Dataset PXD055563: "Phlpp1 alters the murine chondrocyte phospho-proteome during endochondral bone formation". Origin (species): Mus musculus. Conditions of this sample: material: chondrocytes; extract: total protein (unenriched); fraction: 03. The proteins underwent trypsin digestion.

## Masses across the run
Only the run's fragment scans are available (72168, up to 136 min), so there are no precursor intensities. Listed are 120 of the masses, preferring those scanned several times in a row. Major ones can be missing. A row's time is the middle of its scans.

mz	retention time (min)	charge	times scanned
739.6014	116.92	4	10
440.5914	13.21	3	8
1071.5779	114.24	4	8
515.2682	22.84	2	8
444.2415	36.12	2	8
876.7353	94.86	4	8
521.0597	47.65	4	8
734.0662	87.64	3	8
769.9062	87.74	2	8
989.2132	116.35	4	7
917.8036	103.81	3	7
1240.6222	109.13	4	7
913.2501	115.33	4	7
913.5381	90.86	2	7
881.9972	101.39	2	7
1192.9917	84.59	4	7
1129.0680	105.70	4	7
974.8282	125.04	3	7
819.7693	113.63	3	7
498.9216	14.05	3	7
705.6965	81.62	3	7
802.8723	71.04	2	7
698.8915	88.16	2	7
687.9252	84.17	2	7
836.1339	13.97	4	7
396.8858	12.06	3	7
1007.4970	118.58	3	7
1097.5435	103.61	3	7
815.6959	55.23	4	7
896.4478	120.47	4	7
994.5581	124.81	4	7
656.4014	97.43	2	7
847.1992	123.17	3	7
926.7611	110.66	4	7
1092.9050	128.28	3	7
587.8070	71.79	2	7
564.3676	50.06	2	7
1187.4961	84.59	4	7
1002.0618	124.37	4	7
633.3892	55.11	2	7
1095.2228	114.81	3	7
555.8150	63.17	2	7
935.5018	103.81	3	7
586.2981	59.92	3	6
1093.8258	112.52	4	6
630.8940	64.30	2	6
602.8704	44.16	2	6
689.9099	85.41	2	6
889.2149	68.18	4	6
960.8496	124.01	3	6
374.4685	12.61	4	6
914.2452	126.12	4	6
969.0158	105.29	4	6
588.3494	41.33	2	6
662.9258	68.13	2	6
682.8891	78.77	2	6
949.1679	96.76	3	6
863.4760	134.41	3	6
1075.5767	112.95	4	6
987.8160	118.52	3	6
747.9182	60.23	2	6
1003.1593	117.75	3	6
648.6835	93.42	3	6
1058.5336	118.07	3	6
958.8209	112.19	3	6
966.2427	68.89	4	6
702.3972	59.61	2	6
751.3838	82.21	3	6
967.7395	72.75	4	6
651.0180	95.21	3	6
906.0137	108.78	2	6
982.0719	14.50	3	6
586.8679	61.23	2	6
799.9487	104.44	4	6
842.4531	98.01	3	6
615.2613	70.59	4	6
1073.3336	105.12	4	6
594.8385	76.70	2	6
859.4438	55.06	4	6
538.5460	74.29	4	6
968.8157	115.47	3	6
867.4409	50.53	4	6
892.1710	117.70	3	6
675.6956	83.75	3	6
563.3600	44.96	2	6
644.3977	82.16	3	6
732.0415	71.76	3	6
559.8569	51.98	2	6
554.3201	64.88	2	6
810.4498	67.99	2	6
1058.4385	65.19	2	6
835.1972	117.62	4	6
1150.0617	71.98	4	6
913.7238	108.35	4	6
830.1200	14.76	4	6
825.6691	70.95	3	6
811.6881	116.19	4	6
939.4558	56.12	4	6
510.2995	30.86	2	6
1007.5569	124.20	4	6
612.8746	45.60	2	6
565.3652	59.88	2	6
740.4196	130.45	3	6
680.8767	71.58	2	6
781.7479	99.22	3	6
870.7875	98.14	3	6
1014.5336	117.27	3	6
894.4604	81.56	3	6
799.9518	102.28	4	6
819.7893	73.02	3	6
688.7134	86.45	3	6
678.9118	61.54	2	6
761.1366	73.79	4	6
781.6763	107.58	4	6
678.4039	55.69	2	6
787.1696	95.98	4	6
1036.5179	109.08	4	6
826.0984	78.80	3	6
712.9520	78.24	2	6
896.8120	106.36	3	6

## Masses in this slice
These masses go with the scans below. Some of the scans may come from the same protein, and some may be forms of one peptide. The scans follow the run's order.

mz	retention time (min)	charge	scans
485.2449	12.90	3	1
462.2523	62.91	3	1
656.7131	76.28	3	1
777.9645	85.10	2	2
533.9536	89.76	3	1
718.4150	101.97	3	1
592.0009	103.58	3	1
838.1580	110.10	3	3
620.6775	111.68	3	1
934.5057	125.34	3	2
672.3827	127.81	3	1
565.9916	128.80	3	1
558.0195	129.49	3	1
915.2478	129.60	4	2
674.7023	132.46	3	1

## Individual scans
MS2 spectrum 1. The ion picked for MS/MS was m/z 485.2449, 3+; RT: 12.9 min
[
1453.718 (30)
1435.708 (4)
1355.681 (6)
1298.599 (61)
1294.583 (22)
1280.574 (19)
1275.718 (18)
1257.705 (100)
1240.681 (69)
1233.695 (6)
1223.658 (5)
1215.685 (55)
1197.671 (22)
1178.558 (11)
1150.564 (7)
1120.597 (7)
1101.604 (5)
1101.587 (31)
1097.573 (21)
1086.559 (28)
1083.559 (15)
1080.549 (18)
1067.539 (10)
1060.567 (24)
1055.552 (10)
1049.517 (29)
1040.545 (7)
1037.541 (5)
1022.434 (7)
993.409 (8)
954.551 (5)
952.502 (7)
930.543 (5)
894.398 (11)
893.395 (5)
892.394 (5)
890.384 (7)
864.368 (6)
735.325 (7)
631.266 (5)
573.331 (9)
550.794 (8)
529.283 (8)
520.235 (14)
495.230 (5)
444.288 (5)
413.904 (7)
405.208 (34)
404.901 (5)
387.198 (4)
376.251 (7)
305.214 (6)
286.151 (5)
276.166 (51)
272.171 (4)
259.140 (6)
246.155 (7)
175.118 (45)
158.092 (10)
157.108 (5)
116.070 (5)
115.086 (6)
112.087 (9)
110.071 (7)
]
What it could be: {"(tmtpro)-REESQN(deam)ETR": "99%"}
Assigned peaks: 175.118 (y1); 276.166 (y2); 405.208 (y3); 520.235 (y4); 735.325 (y6); 864.368 (y7); 993.409 (y8); 1049.517 (b6); 1178.558 (b7); 157.108 (y1-H2O); 158.092 (y1-NH3); 259.140 (y2-NH3); 387.198 (y3-H2O); 631.266 (y5-NH3); 573.331 (b2-NH3); 1150.564 (a7); 1453.718 (prec); 112.087 (imm. R-NH3); 305.214 (cleaved tag)

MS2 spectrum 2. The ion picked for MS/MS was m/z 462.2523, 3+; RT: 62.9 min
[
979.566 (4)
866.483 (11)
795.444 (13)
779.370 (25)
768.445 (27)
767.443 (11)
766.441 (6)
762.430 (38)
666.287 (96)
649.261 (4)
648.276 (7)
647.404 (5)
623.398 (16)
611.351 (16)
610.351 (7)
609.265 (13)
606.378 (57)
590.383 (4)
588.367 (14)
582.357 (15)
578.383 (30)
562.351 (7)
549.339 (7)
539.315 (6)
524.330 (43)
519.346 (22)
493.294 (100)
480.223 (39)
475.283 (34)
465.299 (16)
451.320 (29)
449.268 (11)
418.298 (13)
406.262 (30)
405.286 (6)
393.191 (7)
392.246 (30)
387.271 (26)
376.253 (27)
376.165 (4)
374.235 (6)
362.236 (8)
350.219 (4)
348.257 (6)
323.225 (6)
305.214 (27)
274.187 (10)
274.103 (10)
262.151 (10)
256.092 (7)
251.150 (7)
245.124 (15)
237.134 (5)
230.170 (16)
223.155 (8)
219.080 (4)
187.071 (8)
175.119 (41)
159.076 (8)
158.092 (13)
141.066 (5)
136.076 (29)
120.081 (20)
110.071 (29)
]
What it could be: {"(tmtpro)-STIIGESMSR": "99%"}
Assigned peaks: 175.119 (y1); 262.151 (y2); 393.191 (y3); 480.223 (y4); 609.265 (y5); 666.287 (y6); 779.370 (y7); 392.246 (b1); 493.294 (b2); 606.378 (b3); 158.092 (y1-NH3); 245.124 (y2-NH3); 376.165 (y3-NH3); 648.276 (y6-H2O); 649.261 (y6-NH3); 475.283 (b2-H2O); 588.367 (b3-H2O); 465.299 (a2); 578.383 (a3); 159.076 (int GE-CO); 187.071 (int GE); 219.080 (int SM); 256.092 (int GES-H2O); 274.103 (int GES); 305.214 (cleaved tag)
Likely co-fragmented peptide: (tmtpro)-TLAGDVHIVR (3+), giving 274.187 (y2); 387.271 (y3); 519.346 (b2); 524.330 (y4); 590.383 (b3); 623.398 (y5); 647.404 (b4); 762.430 (b5); 795.444 (y7); 866.483 (y8); 979.566 (y9)

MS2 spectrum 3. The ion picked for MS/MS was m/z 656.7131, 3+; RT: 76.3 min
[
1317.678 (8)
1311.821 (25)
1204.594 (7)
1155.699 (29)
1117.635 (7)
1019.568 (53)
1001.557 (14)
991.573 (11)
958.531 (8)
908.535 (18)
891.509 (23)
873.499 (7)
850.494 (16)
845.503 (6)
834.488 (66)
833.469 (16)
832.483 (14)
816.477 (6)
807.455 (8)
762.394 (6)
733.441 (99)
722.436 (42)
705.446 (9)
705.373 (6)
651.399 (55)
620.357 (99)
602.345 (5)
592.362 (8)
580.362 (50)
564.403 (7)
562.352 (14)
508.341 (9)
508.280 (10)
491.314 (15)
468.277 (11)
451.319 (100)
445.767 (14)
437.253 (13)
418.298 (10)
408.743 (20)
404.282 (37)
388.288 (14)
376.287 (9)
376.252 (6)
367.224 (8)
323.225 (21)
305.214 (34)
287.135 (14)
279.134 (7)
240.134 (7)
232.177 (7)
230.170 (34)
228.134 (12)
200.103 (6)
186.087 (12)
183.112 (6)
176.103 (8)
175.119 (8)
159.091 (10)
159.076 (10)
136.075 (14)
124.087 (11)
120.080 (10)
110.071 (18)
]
What it could be: {"(tmtpro)-VSELTGQVQAAEK(tmtpro)": "99%"}
Assigned peaks: 451.319 (y1); 580.362 (y2); 651.399 (y3); 722.436 (y4); 850.494 (y5); 404.282 (b1); 491.314 (b2); 620.357 (b3); 733.441 (b4); 834.488 (b5); 891.509 (b6); 1019.568 (b7); 562.352 (y2-H2O); 832.483 (y5-H2O); 833.469 (y5-NH3); 602.345 (b3-H2O); 816.477 (b5-H2O); 873.499 (b6-H2O); 1001.557 (b7-H2O); 376.287 (a1); 592.362 (a3); 705.446 (a4); 991.573 (a7); 159.076 (int TG); 186.087 (int GQ); 200.103 (int QA); 228.134 (int QV); 287.135 (int TGQ); 305.214 (cleaved tag)

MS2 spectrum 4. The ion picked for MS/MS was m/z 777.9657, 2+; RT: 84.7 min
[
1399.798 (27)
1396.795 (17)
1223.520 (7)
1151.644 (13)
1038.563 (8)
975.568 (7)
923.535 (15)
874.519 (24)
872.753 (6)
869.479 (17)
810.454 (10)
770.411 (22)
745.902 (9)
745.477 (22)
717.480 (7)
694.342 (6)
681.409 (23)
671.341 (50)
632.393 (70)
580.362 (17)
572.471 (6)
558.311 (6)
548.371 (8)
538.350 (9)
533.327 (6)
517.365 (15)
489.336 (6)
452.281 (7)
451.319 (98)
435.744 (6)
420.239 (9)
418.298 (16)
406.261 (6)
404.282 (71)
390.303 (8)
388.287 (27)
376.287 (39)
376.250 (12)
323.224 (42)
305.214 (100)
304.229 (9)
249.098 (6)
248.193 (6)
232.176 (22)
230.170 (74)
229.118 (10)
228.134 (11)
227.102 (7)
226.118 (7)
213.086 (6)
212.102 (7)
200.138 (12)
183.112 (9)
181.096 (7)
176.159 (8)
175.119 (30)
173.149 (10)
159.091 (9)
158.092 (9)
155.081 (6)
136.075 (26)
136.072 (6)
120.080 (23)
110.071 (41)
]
What it could be: {"(tmtpro)-VLDLETEK(tmtpro)": "99%"}
Assigned peaks: 451.319 (y1); 580.362 (y2); 681.409 (y3); 810.454 (y4); 923.535 (y5); 1038.563 (y6); 1151.644 (y7); 404.282 (b1); 517.365 (b2); 632.393 (b3); 745.477 (b4); 874.519 (b5); 975.568 (b6); 376.287 (a1); 717.480 (a4); 305.214 (cleaved tag)

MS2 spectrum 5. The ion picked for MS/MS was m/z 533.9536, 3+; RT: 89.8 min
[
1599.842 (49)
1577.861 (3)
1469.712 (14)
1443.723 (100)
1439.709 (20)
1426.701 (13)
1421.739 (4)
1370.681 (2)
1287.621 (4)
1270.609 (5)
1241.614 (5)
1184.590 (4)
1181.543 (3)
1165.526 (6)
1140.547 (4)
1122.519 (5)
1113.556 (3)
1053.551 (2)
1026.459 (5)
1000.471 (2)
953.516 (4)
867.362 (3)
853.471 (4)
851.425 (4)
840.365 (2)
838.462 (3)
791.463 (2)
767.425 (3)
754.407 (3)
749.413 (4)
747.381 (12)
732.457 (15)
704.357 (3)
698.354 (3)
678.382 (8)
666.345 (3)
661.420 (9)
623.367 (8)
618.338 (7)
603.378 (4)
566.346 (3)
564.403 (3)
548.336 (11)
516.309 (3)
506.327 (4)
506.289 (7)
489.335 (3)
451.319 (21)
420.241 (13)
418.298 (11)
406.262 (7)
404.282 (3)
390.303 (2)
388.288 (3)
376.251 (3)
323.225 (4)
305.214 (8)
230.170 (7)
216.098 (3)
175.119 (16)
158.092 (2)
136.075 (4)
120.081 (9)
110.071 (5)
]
What it could be: {"(tmtpro)-LANIDEAMLQR, carrying a sodium ion in place of a proton (+21.982 Da) at an undetermined site": "90%"}
Assigned peaks: 175.119 (y1); 618.338 (y5); 747.381 (y6); 418.298 (b1); 489.335 (b2); 603.378 (b3); 853.471 (b5); 1053.551 (b7); 1184.590 (b8); 158.092 (y1-NH3); 867.362 (y7-NH3); 1165.526 (y10-NH3); 390.303 (a1); 1599.842 (prec); 305.214 (cleaved tag)

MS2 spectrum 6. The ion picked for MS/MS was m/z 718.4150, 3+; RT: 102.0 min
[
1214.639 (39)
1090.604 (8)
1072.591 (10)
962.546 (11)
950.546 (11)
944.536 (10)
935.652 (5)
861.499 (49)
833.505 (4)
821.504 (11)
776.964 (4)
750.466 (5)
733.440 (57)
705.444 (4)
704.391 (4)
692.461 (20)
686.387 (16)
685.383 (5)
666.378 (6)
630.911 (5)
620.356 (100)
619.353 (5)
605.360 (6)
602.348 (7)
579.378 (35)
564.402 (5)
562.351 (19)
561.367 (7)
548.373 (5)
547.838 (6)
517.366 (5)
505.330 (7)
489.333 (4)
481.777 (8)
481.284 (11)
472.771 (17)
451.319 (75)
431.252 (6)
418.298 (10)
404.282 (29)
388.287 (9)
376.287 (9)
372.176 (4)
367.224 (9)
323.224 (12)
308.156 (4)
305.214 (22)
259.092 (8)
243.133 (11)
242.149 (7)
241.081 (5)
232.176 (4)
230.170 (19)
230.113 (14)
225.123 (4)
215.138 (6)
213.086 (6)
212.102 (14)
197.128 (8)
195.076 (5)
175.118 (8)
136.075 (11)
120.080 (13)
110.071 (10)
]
What it could be: {"(tmtpro)-VTDLQTQLEELQK(tmtpro)": "99%"}
Assigned peaks: 451.319 (y1); 579.378 (y2); 692.461 (y3); 821.504 (y4); 950.546 (y5); 404.282 (b1); 505.330 (b2); 620.356 (b3); 733.440 (b4); 861.499 (b5); 962.546 (b6); 1090.604 (b7); 561.367 (y2-H2O); 562.351 (y2-NH3); 602.348 (b3-H2O); 944.536 (b6-H2O); 1072.591 (b7-H2O); 376.287 (a1); 705.444 (a4); 833.505 (a5); 212.102 (int QT-H2O); 215.138 (int LE-CO); 225.123 (int LE-H2O); 230.113 (int QT); 241.081 (int EE-H2O); 242.149 (int LQ); 243.133 (int LE); 259.092 (int EE); 372.176 (int LEE); 305.214 (cleaved tag)

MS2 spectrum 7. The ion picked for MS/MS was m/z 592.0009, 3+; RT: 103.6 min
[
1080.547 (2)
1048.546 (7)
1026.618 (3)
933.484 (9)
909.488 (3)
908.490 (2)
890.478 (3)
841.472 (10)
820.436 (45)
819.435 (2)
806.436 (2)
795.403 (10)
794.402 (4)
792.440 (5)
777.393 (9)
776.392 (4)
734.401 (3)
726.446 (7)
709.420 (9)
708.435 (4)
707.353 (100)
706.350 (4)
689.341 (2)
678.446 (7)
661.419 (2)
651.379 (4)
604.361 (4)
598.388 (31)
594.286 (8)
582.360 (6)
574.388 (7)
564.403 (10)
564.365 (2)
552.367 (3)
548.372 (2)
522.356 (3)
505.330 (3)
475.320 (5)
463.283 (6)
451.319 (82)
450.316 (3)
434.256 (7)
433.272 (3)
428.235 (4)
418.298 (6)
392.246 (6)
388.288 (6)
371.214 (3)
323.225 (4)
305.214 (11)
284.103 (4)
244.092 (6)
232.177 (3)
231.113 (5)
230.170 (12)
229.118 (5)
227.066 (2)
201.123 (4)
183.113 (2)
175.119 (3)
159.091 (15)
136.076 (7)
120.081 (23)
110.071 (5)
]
What it could be: {"(tmtpro)-SAEDLLDQFK(tmtpro)": "99%"}
Assigned peaks: 451.319 (y1); 598.388 (y2); 726.446 (y3); 841.472 (y4); 392.246 (b1); 463.283 (b2); 707.353 (b4); 820.436 (b5); 1048.546 (b7); 708.435 (y3-H2O); 709.420 (y3-NH3); 689.341 (b4-H2O); 792.440 (a5); 201.123 (int DL-CO); 229.118 (int DL); 244.092 (int DQ); 120.081 (imm. F); 305.214 (cleaved tag)

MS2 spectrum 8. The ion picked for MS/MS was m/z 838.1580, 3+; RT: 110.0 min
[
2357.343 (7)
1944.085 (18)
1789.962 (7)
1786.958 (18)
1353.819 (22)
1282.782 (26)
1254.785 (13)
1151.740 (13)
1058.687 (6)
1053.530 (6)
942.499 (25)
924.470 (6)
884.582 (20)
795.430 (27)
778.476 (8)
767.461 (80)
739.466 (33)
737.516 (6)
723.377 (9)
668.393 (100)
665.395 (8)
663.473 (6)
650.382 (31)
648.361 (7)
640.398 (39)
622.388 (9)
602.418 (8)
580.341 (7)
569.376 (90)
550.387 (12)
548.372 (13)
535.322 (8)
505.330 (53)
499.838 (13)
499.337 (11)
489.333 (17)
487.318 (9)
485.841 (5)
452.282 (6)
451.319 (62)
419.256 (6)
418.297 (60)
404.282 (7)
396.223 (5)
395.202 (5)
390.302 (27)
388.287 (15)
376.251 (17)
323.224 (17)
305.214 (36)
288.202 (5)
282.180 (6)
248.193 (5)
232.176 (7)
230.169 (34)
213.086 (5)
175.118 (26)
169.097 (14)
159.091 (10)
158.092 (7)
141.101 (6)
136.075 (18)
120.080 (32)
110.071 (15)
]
What it could be: {"(tmtpro)-FQSQFLEAGAAPAVQLVK(tmtpro)": "80%", "(tmtpro)-NVFIIGATNRPDIIDPAILR": "5%"}
Another sequence also explains some of the peaks.
Assigned peaks, assuming the first: 451.319 (y1); 550.387 (y2); 663.473 (y3); 1058.687 (y7); 452.282 (b1); 580.341 (b2); 795.430 (b4); 942.499 (b5); 120.080 (imm. F); 305.214 (cleaved tag)

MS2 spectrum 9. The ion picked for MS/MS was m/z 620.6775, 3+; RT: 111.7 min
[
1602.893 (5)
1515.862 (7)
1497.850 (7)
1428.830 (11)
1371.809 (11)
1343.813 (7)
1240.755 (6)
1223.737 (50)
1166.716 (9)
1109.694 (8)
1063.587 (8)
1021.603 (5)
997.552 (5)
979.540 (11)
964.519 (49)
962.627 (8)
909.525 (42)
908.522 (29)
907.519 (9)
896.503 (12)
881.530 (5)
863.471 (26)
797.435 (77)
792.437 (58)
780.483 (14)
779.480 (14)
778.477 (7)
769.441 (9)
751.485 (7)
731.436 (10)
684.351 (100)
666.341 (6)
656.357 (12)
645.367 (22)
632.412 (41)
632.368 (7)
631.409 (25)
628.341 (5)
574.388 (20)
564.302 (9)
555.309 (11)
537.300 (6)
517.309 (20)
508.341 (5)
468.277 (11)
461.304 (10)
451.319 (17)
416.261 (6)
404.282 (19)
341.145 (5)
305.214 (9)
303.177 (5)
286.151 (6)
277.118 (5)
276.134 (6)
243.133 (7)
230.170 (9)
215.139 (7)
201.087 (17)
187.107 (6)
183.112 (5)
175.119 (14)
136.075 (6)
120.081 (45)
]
What it could be: {"(tmtpro)-YSELVTAFQTLQR": "99%"}
Assigned peaks: 175.119 (y1); 303.177 (y2); 416.261 (y3); 517.309 (y4); 645.367 (y5); 792.437 (y6); 863.471 (y7); 964.519 (y8); 1063.587 (y9); 468.277 (b1); 555.309 (b2); 684.351 (b3); 797.435 (b4); 896.503 (b5); 997.552 (b6); 286.151 (y2-NH3); 628.341 (y5-NH3); 537.300 (b2-H2O); 666.341 (b3-H2O); 979.540 (b6-H2O); 656.357 (a3); 769.441 (a4); 215.139 (int TL); 243.133 (int EL); 276.134 (int FQ); 120.081 (imm. F); 136.075 (imm. Y); 305.214 (cleaved tag)

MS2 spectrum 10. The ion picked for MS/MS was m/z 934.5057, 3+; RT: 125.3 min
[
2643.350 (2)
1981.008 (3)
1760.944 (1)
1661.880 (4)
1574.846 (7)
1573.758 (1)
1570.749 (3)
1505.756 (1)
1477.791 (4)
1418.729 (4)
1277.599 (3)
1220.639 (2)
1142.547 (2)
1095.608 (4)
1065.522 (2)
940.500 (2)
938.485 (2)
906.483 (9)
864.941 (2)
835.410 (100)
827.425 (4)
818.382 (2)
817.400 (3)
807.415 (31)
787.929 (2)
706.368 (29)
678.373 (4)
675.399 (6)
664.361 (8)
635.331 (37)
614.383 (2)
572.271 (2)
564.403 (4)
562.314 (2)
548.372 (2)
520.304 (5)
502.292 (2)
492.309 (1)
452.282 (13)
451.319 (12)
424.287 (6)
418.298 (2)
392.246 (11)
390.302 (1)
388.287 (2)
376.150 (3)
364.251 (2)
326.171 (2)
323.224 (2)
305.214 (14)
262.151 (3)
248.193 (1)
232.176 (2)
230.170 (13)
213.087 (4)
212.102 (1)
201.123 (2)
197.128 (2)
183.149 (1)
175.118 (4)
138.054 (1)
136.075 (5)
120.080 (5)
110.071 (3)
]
What it could be: {"(tmtpro)-FPDYLTVSPPIGDLQAFYK(tmtpro) + a sodium ion in place of a proton (+21.982 Da) (site open)": "90%"}
Assigned peaks: 451.319 (y1); 614.383 (y2); 1477.791 (y10); 1574.846 (y11); 787.929 (y11++); 1661.880 (y12); 1760.944 (y13); 452.282 (b1); 664.361 (b3); 827.425 (b4); 940.500 (b5); 424.287 (a1); 120.080 (imm. F); 136.075 (imm. Y); 305.214 (cleaved tag)

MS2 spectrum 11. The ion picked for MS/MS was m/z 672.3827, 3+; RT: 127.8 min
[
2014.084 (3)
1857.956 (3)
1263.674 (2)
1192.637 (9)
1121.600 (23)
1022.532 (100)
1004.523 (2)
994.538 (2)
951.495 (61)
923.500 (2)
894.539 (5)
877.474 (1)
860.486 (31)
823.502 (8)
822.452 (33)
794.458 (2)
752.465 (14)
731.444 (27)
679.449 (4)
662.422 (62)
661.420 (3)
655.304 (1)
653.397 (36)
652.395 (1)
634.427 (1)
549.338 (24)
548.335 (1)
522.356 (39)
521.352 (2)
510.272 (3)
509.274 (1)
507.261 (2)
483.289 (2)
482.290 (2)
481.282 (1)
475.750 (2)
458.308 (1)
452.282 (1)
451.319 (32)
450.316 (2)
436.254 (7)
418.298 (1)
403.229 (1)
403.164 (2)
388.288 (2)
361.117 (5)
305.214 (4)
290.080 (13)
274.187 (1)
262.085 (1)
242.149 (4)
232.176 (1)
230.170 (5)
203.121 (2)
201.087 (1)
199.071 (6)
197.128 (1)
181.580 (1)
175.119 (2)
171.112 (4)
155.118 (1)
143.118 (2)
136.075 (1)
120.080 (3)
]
What it could be: {"(tmtpro)-MLLC(cam)EAVAAVMAK(tmtpro)": "99%"}
Assigned peaks: 451.319 (y1); 522.356 (y2); 653.397 (y3); 752.465 (y4); 823.502 (y5); 894.539 (y6); 436.254 (b1); 549.338 (b2); 662.422 (b3); 822.452 (b4); 951.495 (b5); 1022.532 (b6); 1121.600 (b7); 1192.637 (b8); 1263.674 (b9); 1004.523 (b6-H2O); 634.427 (a3); 794.458 (a4); 923.500 (a5); 994.538 (a6); 143.118 (int AV-CO); 171.112 (int AV); 201.087 (int EA); 242.149 (int AVA); 262.085 (int C(cam)E-CO); 290.080 (int C(cam)E); 361.117 (int C(cam)EA); 403.164 (int LC(cam)E); 305.214 (cleaved tag)

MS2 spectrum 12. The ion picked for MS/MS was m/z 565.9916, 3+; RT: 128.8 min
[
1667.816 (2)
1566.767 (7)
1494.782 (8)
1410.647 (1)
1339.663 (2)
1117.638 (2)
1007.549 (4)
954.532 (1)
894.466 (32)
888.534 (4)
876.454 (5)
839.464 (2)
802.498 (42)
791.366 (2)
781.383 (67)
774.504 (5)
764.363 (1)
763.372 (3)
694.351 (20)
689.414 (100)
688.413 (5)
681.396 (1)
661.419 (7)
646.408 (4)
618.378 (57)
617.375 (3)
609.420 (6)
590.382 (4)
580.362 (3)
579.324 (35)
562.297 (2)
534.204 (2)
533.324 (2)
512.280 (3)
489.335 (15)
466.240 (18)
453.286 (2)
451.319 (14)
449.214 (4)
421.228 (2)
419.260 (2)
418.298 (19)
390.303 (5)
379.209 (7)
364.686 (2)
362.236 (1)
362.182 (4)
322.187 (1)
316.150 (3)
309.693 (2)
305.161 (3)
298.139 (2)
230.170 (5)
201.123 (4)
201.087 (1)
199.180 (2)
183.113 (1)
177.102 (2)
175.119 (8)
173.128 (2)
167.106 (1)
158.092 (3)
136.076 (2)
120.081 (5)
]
What it could be: {"(tmtpro)-IAEALLSDLSGFR": "99%"}
Assigned peaks: 175.119 (y1); 322.187 (y2); 379.209 (y3); 466.240 (y4); 579.324 (y5); 694.351 (y6); 781.383 (y7); 894.466 (y8); 1007.549 (y9); 418.298 (b1); 489.335 (b2); 618.378 (b3); 689.414 (b4); 802.498 (b5); 1117.638 (b8); 158.092 (y1-NH3); 305.161 (y2-NH3); 362.182 (y3-NH3); 449.214 (y4-NH3); 562.297 (y5-NH3); 763.372 (y7-H2O); 764.363 (y7-NH3); 876.454 (y8-H2O); 390.303 (a1); 590.382 (a3); 661.419 (a4); 774.504 (a5); 173.128 (int LS-CO); 183.113 (int LS-H2O); 201.087 (int AE); 201.123 (int LS); 298.139 (int LSD-H2O); 316.150 (int LSD); 120.081 (imm. F)

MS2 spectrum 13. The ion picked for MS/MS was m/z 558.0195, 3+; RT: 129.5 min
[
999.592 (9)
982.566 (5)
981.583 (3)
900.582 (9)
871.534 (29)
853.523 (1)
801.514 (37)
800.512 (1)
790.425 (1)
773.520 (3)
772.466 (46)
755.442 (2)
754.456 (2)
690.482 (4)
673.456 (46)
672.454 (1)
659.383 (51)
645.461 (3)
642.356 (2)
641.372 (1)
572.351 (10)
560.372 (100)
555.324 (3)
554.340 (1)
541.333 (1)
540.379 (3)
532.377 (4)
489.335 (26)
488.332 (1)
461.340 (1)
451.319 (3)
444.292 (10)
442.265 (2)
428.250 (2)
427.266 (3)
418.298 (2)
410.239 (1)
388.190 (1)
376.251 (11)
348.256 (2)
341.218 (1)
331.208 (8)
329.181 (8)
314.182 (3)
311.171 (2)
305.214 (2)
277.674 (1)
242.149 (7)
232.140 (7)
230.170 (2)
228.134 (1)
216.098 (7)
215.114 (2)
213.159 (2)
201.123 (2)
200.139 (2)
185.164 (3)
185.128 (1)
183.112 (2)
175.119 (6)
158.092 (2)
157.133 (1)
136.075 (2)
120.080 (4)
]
What it could be: {"(tmtpro)-ALALQVLSQIVGR": "99%"}
Assigned peaks: 175.119 (y1); 232.140 (y2); 331.208 (y3); 444.292 (y4); 572.351 (y5); 659.383 (y6); 772.466 (y7); 871.534 (y8); 999.592 (y9); 376.251 (b1); 489.335 (b2); 560.372 (b3); 673.456 (b4); 801.514 (b5); 900.582 (b6); 158.092 (y1-NH3); 215.114 (y2-NH3); 314.182 (y3-NH3); 427.266 (y4-NH3); 555.324 (y5-NH3); 641.372 (y6-H2O); 642.356 (y6-NH3); 754.456 (y7-H2O); 755.442 (y7-NH3); 853.523 (y8-H2O); 981.583 (y9-H2O); 982.566 (y9-NH3); 348.256 (a1); 461.340 (a2); 532.377 (a3); 645.461 (a4); 773.520 (a5); 157.133 (int LA-CO); 183.112 (int LS-H2O); 185.128 (int LA); 185.164 (int VL-CO); 200.139 (int QV-CO); 201.123 (int LS); 213.159 (int VL); 216.098 (int SQ); 228.134 (int QV); 242.149 (int LQ); 311.171 (int LSQ-H2O); 329.181 (int LSQ); 341.218 (int LQV); 428.250 (int QVLS); 442.265 (int LSQI); 305.214 (cleaved tag)

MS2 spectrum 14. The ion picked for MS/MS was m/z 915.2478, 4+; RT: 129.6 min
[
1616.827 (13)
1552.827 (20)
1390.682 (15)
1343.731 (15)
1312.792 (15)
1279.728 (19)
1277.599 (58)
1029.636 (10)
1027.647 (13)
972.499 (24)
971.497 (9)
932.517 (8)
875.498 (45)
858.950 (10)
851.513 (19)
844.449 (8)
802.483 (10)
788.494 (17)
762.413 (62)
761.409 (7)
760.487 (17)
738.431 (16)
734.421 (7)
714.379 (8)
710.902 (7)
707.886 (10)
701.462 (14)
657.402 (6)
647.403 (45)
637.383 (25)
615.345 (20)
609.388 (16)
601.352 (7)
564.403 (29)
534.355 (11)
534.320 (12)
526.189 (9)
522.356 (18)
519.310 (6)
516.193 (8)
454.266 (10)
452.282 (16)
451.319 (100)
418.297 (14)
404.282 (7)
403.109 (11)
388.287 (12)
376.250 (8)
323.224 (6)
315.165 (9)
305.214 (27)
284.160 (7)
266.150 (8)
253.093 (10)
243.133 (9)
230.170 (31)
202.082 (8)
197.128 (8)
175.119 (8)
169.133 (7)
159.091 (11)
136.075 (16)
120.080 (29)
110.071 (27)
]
What it could be: {"(tmtpro)-FYFIGDDDLLEILGQSTNPSVIQSHLK(tmtpro)": "99%"}
Assigned peaks: 451.319 (y1); 564.403 (y2); 701.462 (y3); 788.494 (y4); 1029.636 (y6); 1312.792 (y9); 452.282 (b1); 615.345 (b2); 762.413 (b3); 875.498 (b4); 932.517 (b5); 1277.599 (b8); 1390.682 (b9); 734.421 (a3); 243.133 (int LE); 266.150 (int PSV-H2O); 284.160 (int PSV); 403.109 (int GDDD); 110.071 (imm. H); 120.080 (imm. F); 136.075 (imm. Y); 305.214 (cleaved tag)

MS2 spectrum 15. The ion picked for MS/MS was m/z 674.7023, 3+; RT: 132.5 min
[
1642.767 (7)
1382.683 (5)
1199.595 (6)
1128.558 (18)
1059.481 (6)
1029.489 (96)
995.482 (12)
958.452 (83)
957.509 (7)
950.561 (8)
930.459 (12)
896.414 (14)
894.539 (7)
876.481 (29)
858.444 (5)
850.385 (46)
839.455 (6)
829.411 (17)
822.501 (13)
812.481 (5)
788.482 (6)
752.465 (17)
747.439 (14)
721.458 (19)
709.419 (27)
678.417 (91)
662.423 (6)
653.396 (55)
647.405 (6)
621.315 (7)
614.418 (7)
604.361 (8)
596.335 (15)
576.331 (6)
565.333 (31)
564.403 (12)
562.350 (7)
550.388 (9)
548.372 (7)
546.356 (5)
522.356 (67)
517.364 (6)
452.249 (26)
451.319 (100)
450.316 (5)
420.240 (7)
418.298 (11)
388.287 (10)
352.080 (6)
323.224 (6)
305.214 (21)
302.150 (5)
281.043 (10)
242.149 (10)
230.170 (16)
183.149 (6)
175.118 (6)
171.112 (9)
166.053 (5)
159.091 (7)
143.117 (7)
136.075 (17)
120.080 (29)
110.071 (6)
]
Relative to scan 11, the neutral mass is about 6.96 Da heavier. The peaks in common include scan 11's y1, y2, y3, y4 and y6. Moved by the same mass: scan 11's b4 to 829.411, b5 to 958.452, b6 to 1029.489, b7 to 1128.558, b8 to 1199.595.
What it could be: {"(tmtpro)-M(ox)LLC(triox)EAVAAVMAK(tmtpro)": "90%"}
Assigned peaks: 451.319 (y1); 522.356 (y2); 653.396 (y3); 752.465 (y4); 894.539 (y6); 452.249 (b1); 565.333 (b2); 678.417 (b3); 829.411 (b4); 958.452 (b5); 1029.489 (b6); 1128.558 (b7); 1199.595 (b8); 614.418 (b3-CH4SO); 930.459 (a5); 143.117 (int AV-CO); 171.112 (int AV); 242.149 (int AVA); 281.043 (int C(triox)E); 352.080 (int C(triox)EA); 305.214 (cleaved tag)

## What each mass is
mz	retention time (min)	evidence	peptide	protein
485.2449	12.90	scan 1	(tmtpro)-REESQN(deam)ETR	Ppfia1
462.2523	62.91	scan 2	(tmtpro)-STIIGESMSR	Rars1
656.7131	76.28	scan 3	(tmtpro)-VSELTGQVQAAEK(tmtpro)	Golga4
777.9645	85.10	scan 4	(tmtpro)-VLDLETEK(tmtpro)	Golga4
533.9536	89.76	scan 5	(tmtpro)-LANIDEAMLQR + a sodium ion in place of a proton (+21.982 Da) (site open)	Rars1
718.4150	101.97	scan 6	(tmtpro)-VTDLQTQLEELQK(tmtpro)	Golga4
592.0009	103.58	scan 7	(tmtpro)-SAEDLLDQFK(tmtpro)	Dync2h1
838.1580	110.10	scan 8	(tmtpro)-FQSQFLEAGAAPAVQLVK(tmtpro) (uncertain)	Rpap1, if the peptide is right
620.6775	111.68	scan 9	(tmtpro)-YSELVTAFQTLQR	Golga4
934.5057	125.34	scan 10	(tmtpro)-FPDYLTVSPPIGDLQAFYK(tmtpro) with a sodium ion in place of a proton (+21.982 Da) (unlocalised)	Rars1
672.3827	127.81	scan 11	(tmtpro)-MLLC(cam)EAVAAVMAK(tmtpro)	Rars1
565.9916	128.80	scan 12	(tmtpro)-IAEALLSDLSGFR	Dync2h1
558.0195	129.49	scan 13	(tmtpro)-ALALQVLSQIVGR	Rpap1
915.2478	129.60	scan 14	(tmtpro)-FYFIGDDDLLEILGQSTNPSVIQSHLK(tmtpro)	Dync2h1
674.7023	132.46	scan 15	(tmtpro)-M(ox)LLC(triox)EAVAAVMAK(tmtpro)	Rars1

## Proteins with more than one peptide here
- Scans 2, 5, 10, 11 and 15: 4 peptides of Arginine--tRNA ligase, cytoplasmic (Rars1, Q9D0I9). These scans cover residues 214-223, 256-274, 547-557 and 635-647 of its 660 residues.
- Scans 3, 4, 6 and 9: 4 peptides of Golgin subfamily A member 4 (Golga4, Q91VW5). These scans cover residues 178-190, 848-855, 1186-1198 and 2085-2097 of its 2238 residues.
- Scans 7, 12 and 14: 3 peptides of Cytoplasmic dynein 2 heavy chain 1 (Dync2h1, Q45VK7). These scans cover residues 502-514, 519-528 and 1429-1455 of its 4306 residues.